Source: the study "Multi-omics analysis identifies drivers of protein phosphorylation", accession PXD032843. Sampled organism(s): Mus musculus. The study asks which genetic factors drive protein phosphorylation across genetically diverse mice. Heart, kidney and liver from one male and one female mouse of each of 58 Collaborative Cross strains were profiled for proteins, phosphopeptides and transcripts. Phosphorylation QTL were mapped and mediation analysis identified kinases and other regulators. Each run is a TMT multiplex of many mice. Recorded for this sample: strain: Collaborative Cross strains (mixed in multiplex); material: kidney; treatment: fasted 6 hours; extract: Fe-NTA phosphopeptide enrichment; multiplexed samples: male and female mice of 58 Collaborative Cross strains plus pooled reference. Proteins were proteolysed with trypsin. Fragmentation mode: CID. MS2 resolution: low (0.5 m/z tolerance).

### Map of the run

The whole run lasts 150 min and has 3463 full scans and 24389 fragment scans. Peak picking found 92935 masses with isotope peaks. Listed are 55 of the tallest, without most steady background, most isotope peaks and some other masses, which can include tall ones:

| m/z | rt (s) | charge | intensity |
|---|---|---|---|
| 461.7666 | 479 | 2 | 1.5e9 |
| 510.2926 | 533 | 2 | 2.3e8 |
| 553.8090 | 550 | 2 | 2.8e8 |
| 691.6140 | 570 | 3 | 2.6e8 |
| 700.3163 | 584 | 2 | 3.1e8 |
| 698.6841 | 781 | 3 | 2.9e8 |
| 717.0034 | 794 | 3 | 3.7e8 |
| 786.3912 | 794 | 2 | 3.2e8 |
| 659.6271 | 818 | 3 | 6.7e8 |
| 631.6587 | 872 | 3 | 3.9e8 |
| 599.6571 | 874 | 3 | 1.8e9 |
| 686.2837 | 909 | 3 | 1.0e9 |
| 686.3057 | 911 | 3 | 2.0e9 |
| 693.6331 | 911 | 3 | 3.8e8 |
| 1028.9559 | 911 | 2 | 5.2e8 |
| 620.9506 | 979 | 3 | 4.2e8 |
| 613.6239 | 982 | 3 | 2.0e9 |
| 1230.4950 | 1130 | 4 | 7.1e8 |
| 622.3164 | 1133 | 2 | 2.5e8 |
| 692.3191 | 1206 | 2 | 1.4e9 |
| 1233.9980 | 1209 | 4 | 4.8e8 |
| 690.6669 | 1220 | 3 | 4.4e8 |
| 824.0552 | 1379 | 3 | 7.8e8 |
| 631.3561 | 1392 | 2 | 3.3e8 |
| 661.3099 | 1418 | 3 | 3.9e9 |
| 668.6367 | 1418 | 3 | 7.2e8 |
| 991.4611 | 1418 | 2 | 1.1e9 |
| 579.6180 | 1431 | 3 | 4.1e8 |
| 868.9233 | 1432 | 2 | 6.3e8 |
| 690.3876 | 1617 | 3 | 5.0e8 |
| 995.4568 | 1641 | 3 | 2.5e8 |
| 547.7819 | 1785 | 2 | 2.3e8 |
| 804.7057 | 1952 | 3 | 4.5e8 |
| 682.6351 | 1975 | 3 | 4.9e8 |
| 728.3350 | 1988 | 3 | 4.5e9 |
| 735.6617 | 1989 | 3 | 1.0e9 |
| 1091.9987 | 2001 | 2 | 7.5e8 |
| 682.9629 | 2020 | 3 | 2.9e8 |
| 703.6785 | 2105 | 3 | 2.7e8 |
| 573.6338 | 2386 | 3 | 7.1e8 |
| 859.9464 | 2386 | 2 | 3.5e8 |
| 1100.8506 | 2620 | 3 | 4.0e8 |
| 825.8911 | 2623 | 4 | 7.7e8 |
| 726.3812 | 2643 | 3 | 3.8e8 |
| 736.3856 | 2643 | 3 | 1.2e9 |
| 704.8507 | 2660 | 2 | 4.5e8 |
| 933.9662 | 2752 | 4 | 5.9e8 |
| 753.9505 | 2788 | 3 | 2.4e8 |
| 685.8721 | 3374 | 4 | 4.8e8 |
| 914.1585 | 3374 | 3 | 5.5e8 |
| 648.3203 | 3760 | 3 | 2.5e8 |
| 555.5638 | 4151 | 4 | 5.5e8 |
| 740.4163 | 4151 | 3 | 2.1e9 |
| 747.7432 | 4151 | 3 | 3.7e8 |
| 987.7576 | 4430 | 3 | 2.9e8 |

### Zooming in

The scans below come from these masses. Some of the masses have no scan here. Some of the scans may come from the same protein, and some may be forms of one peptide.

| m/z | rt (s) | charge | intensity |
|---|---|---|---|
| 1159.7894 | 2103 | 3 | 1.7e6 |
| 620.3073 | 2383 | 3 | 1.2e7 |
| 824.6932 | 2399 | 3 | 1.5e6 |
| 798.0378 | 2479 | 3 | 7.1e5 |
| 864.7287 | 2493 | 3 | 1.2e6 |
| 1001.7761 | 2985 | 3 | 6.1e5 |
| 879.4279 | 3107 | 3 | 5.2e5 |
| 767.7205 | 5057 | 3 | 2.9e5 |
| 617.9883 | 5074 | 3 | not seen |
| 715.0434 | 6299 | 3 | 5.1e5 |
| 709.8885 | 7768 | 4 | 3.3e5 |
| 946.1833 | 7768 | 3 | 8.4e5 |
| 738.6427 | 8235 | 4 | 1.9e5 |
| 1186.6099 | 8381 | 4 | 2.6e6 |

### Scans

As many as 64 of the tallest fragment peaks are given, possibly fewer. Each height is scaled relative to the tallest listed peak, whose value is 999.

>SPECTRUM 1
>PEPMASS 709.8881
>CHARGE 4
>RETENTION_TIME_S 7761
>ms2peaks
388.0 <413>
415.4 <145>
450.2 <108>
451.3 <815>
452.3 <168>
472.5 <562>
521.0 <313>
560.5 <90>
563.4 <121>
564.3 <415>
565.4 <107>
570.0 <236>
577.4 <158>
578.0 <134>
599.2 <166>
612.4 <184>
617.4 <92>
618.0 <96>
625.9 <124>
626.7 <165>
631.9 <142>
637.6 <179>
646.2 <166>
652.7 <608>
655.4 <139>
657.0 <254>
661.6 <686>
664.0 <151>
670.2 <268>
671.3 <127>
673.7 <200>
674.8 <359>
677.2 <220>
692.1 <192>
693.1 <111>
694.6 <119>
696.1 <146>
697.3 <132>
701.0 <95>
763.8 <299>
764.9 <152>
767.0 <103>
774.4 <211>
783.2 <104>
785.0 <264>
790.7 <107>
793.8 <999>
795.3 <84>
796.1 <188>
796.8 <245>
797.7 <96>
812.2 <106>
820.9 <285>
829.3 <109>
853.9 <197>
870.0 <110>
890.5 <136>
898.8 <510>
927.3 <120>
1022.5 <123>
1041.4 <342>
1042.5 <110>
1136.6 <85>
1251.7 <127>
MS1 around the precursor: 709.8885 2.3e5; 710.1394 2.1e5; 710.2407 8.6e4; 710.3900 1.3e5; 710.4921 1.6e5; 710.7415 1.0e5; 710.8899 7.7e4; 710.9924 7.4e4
Ion assignments:
m/z 451.3: y1
m/z 564.3: y2
m/z 774.4: y4
m/z 388.0: y4^2
m/z 652.7: y9^2
m/z 793.8: y12^2
m/z 898.8: y14^2
m/z 927.3: b5
m/z 1041.4: b6
m/z 1251.7: b8
m/z 674.8: b9^2
m/z 767.0: b11^2
m/z 452.3: y1+i
m/z 565.4: y2+i
m/z 1042.5: b6+i
Peptide: (+304.21)-NEVS(+79.97)LNPLPLATEEGNPLLK(+304.21), probability 90%
Source protein: Neutral amino acid transporter B(0) (Slc1a5, P51912)

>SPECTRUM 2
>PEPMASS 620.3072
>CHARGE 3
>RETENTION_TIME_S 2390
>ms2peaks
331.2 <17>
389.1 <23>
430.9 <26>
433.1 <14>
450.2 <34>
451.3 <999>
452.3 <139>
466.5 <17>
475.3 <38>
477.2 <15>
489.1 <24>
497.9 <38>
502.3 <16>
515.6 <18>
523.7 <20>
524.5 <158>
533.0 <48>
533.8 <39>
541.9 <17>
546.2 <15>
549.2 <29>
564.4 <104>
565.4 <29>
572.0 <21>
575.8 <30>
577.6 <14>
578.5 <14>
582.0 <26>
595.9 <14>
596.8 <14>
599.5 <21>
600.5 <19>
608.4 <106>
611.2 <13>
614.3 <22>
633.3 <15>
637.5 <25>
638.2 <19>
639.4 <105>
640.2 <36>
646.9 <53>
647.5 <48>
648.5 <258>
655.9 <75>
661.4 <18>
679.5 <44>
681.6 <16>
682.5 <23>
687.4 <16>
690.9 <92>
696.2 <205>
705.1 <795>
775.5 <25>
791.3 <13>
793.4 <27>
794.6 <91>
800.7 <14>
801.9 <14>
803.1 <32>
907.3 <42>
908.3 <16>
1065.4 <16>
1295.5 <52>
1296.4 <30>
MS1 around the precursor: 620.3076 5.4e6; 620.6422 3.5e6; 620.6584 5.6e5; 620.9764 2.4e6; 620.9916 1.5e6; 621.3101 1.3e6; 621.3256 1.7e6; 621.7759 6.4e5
Ion assignments:
m/z 451.3: y1
m/z 564.4: y2
m/z 679.5: y3
m/z 794.6: y4
m/z 533.8: y7^2
m/z 793.4: b4
m/z 907.3: b5
m/z 497.9: b6^2
m/z 1065.4: b7
m/z 1295.5: b9
m/z 648.5: b9^2
m/z 705.1: b10^2
m/z 608.4: b3-H3PO4
m/z 524.5: b7-H2O^2
m/z 599.5: b9-H3PO4^2
m/z 639.4: b9-H2O^2
m/z 655.9: b10-H3PO4^2
m/z 696.2: b10-H2O^2 or b10-NH3^2
m/z 614.3: p-H2O^3
m/z 452.3: y1+i
m/z 565.4: y2+i
m/z 908.3: b5+i
m/z 1296.4: b9+i
Peptide: (+304.21)-SS(+79.97)FSNSADDIK(+304.21), probability 50% or (+304.21)-S(+79.97)SFSNSADDIK(+304.21), probability 35% or (+304.21)-SSFS(+79.97)NSADDIK(+304.21), probability 15%
Source protein: Chromobox protein homolog 5 (Cbx5, Q61686)

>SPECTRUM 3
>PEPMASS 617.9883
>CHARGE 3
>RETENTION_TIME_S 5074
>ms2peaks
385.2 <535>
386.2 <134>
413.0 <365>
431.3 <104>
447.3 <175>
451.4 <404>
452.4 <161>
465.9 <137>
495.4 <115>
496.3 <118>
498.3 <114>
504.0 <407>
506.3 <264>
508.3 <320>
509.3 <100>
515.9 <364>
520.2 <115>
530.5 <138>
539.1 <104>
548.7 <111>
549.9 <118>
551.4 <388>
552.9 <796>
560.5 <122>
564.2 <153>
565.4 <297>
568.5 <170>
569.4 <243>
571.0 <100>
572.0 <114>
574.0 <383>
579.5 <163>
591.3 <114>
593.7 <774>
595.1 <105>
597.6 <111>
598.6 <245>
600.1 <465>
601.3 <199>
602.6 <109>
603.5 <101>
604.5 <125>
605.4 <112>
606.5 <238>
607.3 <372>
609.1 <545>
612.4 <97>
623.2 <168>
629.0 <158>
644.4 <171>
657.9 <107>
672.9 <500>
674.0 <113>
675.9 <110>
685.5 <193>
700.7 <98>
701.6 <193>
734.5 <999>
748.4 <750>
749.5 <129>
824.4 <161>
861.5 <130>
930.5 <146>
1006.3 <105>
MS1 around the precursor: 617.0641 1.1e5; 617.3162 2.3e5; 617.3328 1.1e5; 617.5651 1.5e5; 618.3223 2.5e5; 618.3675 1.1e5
Ion assignments:
m/z 385.2: y3
m/z 498.3: y4
m/z 612.4: y5
m/z 824.4: y7
m/z 413.0: y7^2
m/z 496.3: y8^2
m/z 552.9: y9^2
m/z 506.3: b2
m/z 748.4: b4
m/z 861.5: b5
m/z 734.5: b10^2
m/z 504.0: y9-H3PO4^2
m/z 930.5: b6-H3PO4
m/z 465.9: b6-H3PO4^2
m/z 572.0: b8-H3PO4^2
m/z 629.0: b9-H3PO4^2
m/z 685.5: b10-H3PO4^2
m/z 591.3: a3
m/z 386.2: y3+i
m/z 749.5: b4+i
Peptide: (+304.21)-SNLELS(+79.97)PDNLPLR, probability 99%
Source protein: Lysine-specific histone demethylase 1B (Kdm1b, Q8CIG3)

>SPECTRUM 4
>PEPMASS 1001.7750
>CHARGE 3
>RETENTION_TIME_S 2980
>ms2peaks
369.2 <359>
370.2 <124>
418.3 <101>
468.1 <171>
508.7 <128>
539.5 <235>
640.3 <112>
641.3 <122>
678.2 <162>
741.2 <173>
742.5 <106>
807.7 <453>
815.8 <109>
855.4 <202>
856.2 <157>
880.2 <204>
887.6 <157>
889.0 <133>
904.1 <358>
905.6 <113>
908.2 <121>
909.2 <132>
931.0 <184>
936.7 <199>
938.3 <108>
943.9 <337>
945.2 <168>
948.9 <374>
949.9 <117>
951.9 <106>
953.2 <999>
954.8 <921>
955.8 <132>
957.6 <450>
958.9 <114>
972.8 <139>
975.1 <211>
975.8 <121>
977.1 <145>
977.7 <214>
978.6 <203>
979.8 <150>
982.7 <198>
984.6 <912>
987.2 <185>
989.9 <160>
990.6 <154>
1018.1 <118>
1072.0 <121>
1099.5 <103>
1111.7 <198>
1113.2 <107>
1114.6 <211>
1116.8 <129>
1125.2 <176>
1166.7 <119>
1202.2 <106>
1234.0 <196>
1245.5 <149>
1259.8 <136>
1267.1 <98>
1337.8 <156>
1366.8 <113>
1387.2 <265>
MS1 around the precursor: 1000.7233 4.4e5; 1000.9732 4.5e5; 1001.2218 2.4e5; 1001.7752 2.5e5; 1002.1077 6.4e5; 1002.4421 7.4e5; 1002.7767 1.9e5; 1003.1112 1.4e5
Ion assignments:
m/z 369.2: y3
m/z 468.1: y4
m/z 539.5: y5
m/z 640.3: y6
m/z 855.4: y8
m/z 984.6: y9
m/z 815.8: y14^2
m/z 880.2: y15^2
m/z 936.7: y16^2
m/z 418.3: b1
m/z 1245.5: b8
m/z 977.7: b6-H3PO4
m/z 1259.8: b19-H2O^2
m/z 1337.8: b21-H3PO4^2
m/z 807.7: b4 or b11-H2O^2
m/z 1114.6: b7-H2O or y20-H3PO4^2
m/z 370.2: y3+i
Peptide: (+304.21)-IMEETS(+79.97)GIEEEEEEENTTAVHGR, probability 85% or (+304.21)-IMEET(+79.97)SGIEEEEEEENTTAVHGR, probability 15%
Source protein: Bromodomain adjacent to zinc finger domain protein 2A (Baz2a, Q91YE5)

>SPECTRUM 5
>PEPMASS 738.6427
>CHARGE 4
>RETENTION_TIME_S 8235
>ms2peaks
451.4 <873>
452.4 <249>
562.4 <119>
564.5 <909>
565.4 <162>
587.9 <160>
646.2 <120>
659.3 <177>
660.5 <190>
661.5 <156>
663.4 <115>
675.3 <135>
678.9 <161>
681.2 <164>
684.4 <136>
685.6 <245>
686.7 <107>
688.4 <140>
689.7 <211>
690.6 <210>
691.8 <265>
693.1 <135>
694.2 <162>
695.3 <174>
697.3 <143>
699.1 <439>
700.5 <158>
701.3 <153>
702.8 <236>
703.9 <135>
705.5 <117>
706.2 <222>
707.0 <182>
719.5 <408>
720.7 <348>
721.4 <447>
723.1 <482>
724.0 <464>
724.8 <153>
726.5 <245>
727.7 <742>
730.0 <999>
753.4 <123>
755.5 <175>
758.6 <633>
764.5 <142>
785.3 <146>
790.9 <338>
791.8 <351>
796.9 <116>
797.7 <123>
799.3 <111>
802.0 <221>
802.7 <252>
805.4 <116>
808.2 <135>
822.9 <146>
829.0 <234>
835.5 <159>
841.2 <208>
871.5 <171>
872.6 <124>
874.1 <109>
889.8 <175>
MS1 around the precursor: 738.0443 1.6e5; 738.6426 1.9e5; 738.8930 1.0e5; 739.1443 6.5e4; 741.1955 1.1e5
Ion assignments: -
Peptide: no confident match

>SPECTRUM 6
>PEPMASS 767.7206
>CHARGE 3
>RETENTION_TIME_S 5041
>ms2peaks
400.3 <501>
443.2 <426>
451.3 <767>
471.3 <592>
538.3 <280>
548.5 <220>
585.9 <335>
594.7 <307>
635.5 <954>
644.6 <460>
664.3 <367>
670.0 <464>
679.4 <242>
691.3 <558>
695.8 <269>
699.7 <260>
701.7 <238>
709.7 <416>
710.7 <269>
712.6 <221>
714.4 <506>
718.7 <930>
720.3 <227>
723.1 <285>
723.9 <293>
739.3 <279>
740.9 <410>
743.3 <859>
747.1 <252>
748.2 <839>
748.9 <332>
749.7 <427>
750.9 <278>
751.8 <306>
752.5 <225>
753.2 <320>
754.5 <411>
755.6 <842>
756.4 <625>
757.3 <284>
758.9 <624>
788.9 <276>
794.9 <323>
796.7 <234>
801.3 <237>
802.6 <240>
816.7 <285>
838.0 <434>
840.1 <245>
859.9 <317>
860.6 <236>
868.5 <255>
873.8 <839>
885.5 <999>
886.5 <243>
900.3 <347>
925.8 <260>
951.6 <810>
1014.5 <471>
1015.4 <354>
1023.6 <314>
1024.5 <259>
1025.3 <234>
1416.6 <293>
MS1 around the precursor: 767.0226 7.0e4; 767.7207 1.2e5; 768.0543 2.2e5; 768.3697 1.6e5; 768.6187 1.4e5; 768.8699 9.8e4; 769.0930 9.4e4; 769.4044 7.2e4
Ion assignments:
m/z 400.3: y4
m/z 471.3: y5
m/z 885.5: y9
m/z 443.2: y9^2
m/z 1014.5: y10
m/z 701.7: y14^2
m/z 801.3: b4
m/z 900.3: b5
m/z 644.6: b9^2
m/z 1416.6: b10
m/z 859.9: b13^2
m/z 951.6: b15^2
m/z 868.5: y9-NH3
m/z 548.5: y11-H2O^2
m/z 802.6: b5-H3PO4
m/z 635.5: b9-H2O^2
m/z 886.5: y9+i
m/z 1015.4: y10+i
Peptide: (+304.21)-TS(+79.97)LDVSNSVEPGFLAPGAR, probability 85% or (+304.21)-T(+79.97)SLDVSNSVEPGFLAPGAR, probability 5%
Source protein: Neuron navigator 1 (Nav1, Q8CH77)

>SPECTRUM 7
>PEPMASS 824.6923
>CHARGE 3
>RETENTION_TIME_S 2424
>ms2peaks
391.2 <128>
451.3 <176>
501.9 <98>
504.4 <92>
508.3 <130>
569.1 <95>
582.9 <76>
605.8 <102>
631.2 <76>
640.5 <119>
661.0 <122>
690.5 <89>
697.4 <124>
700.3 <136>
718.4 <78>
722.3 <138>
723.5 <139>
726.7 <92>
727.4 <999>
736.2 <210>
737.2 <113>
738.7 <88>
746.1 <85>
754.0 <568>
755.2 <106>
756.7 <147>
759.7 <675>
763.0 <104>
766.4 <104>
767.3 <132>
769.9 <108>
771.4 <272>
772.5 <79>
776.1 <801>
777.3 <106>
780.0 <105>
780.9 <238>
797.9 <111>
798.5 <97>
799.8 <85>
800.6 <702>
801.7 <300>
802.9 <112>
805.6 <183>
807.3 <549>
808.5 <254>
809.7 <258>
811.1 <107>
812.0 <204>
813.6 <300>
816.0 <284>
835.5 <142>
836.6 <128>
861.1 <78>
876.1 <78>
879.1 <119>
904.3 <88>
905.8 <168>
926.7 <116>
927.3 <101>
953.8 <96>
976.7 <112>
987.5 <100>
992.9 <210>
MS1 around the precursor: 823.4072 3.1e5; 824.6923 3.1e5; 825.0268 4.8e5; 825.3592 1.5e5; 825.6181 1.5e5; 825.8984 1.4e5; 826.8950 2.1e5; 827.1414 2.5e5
Ion assignments:
m/z 391.2: y3
m/z 504.4: y4
m/z 700.3: y6
m/z 605.8: y10^2
m/z 876.1: y14^2
m/z 722.3: b5
m/z 835.5: b6
m/z 904.3: b7-H3PO4
m/z 582.9: b9-H3PO4^2
m/z 640.5: b10-H3PO4^2
m/z 697.4: b11-H3PO4^2
Peptide: (+304.21)-ASSGDIS(+79.97)PYDNNS(+79.97)PVLSER, probability 85%
Source protein: Rho GTPase-activating protein 6 (Arhgap6, O54834)

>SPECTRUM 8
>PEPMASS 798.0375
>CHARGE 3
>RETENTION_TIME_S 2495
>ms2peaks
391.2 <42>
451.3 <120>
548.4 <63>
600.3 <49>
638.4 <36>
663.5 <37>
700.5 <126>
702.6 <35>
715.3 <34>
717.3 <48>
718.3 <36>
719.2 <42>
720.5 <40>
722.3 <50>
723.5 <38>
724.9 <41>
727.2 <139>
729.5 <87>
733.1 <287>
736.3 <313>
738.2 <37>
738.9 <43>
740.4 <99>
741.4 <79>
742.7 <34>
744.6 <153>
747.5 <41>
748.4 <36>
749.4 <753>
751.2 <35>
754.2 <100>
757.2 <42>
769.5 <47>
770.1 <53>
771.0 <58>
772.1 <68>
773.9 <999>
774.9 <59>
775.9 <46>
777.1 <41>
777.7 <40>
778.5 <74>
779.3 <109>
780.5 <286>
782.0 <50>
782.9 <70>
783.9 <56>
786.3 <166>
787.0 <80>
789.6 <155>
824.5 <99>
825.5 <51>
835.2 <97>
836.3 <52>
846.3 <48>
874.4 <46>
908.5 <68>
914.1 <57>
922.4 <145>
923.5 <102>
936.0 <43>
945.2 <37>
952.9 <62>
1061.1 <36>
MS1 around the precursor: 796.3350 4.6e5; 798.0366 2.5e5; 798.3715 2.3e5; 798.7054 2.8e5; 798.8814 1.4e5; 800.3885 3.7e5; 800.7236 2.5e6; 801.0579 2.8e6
Against scan 7, this peptide measures about 79.96 Da lighter. The peaks in common include that scan's b5, b6, y3 and y6.
Ion assignments:
m/z 391.2: y3
m/z 700.5: y6
m/z 548.4: y9^2
m/z 736.3: y12^2
m/z 779.3: y13^2
m/z 722.3: b5
m/z 835.2: b6
m/z 922.4: b7
m/z 769.5: y7-H3PO4
m/z 787.0: y14-H3PO4^2
m/z 754.2: b12-H2O^2
m/z 836.3: b6+i
m/z 923.5: b7+i
Peptide: (+304.21)-ASSGDISPYDNNS(+79.97)PVLSER, probability 85%
Source protein: Rho GTPase-activating protein 6 (Arhgap6, O54834)

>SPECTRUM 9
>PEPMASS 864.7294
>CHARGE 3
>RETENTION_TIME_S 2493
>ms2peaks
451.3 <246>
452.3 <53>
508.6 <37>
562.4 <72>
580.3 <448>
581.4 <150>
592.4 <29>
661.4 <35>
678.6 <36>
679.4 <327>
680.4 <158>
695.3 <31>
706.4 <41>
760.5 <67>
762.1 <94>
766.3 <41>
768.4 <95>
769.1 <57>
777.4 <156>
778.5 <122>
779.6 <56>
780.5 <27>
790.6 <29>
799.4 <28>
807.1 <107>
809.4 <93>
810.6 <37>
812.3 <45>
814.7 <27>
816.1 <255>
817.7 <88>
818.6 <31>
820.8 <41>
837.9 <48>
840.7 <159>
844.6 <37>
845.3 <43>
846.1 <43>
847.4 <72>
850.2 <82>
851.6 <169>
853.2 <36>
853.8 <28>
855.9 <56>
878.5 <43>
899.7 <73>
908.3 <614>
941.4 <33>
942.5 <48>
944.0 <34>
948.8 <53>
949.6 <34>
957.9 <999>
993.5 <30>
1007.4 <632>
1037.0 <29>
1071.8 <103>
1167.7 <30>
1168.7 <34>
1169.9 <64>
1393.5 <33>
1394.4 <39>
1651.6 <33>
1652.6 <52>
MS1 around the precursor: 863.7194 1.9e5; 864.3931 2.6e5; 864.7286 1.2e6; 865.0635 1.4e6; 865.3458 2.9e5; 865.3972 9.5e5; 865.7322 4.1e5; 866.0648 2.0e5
Ion assignments:
m/z 451.3: y1
m/z 580.3: y2
m/z 778.5: y4
m/z 592.4: b3
m/z 766.3: b5
m/z 1393.5: b10
m/z 762.1: b11^2
m/z 1651.6: b12
m/z 1007.4: b15^2
m/z 1071.8: b16^2
m/z 562.4: y2-H2O
m/z 760.5: y4-H2O
m/z 777.4: b12-H3PO4^2
m/z 679.4: y3 or b4
m/z 817.7: b12-H2O^2 or b12-NH3^2
m/z 908.3: b13^2 or b14-H3PO4^2
m/z 452.3: y1+i
m/z 581.4: y2+i
m/z 779.6: y4+i
Peptide: (+304.21)-TADSSSS(+79.97)EDEEEYVVEK(+304.21), probability 60% or (+304.21)-TADS(+79.97)SSSEDEEEYVVEK(+304.21), probability 15% or (+304.21)-TADSSS(+79.97)SEDEEEYVVEK(+304.21), probability 15%
Source protein: Chromobox protein homolog 5 (Cbx5, Q61686)

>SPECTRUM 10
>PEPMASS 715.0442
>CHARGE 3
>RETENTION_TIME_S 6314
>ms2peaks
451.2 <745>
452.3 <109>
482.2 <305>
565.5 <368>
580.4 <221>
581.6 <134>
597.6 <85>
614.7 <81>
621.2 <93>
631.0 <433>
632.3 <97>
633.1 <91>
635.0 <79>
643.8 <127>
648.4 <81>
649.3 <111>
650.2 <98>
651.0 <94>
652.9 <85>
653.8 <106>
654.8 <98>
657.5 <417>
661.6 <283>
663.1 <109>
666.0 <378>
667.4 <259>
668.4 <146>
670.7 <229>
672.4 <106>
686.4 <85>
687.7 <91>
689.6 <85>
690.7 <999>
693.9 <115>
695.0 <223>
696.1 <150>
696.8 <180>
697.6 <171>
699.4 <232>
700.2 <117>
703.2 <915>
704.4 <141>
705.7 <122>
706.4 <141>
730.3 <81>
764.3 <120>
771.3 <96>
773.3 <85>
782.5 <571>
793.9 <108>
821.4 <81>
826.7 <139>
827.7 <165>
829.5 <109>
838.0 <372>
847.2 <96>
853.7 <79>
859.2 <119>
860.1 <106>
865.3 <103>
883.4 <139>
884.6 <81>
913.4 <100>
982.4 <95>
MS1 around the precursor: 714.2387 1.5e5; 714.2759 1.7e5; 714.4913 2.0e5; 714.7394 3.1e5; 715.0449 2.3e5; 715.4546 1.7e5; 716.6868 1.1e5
Ion assignments:
m/z 451.2: y1
m/z 580.4: y2
m/z 667.4: y3
m/z 883.4: y5
m/z 686.4: b3
m/z 913.4: b5
m/z 631.0: b8^2
m/z 565.5: b7-H2O^2
m/z 838.0: b12-H2O^2
m/z 672.4: y9^2 or b9-H2O^2
m/z 782.5: b11^2 or y4
m/z 452.3: y1+i
m/z 668.4: y3+i
m/z 884.6: y5+i
Peptide: (+304.21)-SLT(+79.97)NLSFLTDSEK(+304.21), probability 45% or (+304.21)-S(+79.97)LTNLSFLTDSEK(+304.21), probability 45% or (+304.21)-SLTNLS(+79.97)FLTDSEK(+304.21), probability 10%
Source protein: Neuron navigator 1 (Nav1, Q8CH77)

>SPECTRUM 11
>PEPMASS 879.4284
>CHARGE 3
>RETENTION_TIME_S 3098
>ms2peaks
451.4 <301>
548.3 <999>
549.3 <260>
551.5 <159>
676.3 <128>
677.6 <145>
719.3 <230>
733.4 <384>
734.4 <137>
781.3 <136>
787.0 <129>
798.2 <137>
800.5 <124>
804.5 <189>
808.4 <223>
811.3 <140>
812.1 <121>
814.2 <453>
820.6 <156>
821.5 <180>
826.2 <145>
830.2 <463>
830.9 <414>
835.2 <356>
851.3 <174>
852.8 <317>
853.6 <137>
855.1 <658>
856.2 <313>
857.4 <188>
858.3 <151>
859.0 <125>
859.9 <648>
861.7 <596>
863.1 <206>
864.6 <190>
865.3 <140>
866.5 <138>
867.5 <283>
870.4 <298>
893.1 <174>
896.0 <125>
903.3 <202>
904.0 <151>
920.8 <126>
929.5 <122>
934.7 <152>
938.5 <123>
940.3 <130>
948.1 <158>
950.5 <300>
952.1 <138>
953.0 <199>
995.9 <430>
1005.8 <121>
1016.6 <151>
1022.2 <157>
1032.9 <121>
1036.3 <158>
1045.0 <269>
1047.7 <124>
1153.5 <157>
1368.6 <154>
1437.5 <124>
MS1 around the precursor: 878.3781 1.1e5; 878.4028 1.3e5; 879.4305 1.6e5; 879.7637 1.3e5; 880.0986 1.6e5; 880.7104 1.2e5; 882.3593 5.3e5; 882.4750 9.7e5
Ion assignments:
m/z 451.4: y1
m/z 548.3: y2
m/z 676.3: y3
m/z 733.4: y4
m/z 551.5: y8^2
m/z 1153.5: b8
m/z 1368.6: b10
m/z 867.5: b13^2
m/z 896.0: b14^2
m/z 1437.5: b11-H3PO4
m/z 719.3: b11-H3PO4^2
m/z 995.9: b17-H3PO4^2
m/z 903.3: y6 or b15-H3PO4^2
m/z 549.3: y2+i
m/z 734.4: y4+i
Peptide: (+304.21)-LSGDSEEMSQS(+79.97)PTGLGQPK(+304.21), probability 85% or (+304.21)-LSGDSEEMS(+79.97)QSPTGLGQPK(+304.21), probability 10%
Source protein: Bromodomain adjacent to zinc finger domain protein 2A (Baz2a, Q91YE5)

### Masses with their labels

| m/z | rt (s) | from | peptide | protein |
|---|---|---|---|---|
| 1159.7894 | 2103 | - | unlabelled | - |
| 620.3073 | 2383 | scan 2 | (+304.21)-SS(+79.97)FSNSADDIK(+304.21) (site uncertain) | Cbx5 |
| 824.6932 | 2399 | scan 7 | (+304.21)-ASSGDIS(+79.97)PYDNNS(+79.97)PVLSER | Arhgap6 |
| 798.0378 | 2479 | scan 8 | (+304.21)-ASSGDISPYDNNS(+79.97)PVLSER | Arhgap6 |
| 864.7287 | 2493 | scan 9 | (+304.21)-TADSSSS(+79.97)EDEEEYVVEK(+304.21) (site uncertain) | Cbx5 |
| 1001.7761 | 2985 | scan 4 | (+304.21)-IMEETS(+79.97)GIEEEEEEENTTAVHGR (site uncertain) | Baz2a |
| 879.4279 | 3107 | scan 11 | (+304.21)-LSGDSEEMSQS(+79.97)PTGLGQPK(+304.21) (site uncertain) | Baz2a |
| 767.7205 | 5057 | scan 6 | (+304.21)-TS(+79.97)LDVSNSVEPGFLAPGAR (site uncertain) | Nav1 |
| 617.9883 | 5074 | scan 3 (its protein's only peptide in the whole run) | (+304.21)-SNLELS(+79.97)PDNLPLR | Kdm1b (rests on one peptide) |
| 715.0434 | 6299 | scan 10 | (+304.21)-SLT(+79.97)NLSFLTDSEK(+304.21) (site uncertain) | Nav1 |
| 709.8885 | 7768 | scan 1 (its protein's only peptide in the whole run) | (+304.21)-NEVS(+79.97)LNPLPLATEEGNPLLK(+304.21) | Slc1a5 (rests on one peptide) |
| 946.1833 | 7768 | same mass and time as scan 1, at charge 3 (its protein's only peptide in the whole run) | (+304.21)-NEVS(+79.97)LNPLPLATEEGNPLLK(+304.21) | Slc1a5 (rests on one peptide) |
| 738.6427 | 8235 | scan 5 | unlabelled | - |
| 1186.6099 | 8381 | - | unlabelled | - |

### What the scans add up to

- Scans 2 and 9: 2 peptides of Chromobox protein homolog 5 (Cbx5, Q61686). These scans cover residues 8-24 and 92-102 of its 191 residues.
- Scans 4 and 11: 2 peptides of Bromodomain adjacent to zinc finger domain protein 2A (Baz2a, Q91YE5). These scans cover residues 1037-1059 and 1373-1391 of its 1889 residues.
- Scans 6 and 10: 2 peptides of Neuron navigator 1 (Nav1, Q8CH77). These scans cover residues 93-105 and 650-668 of its 1875 residues.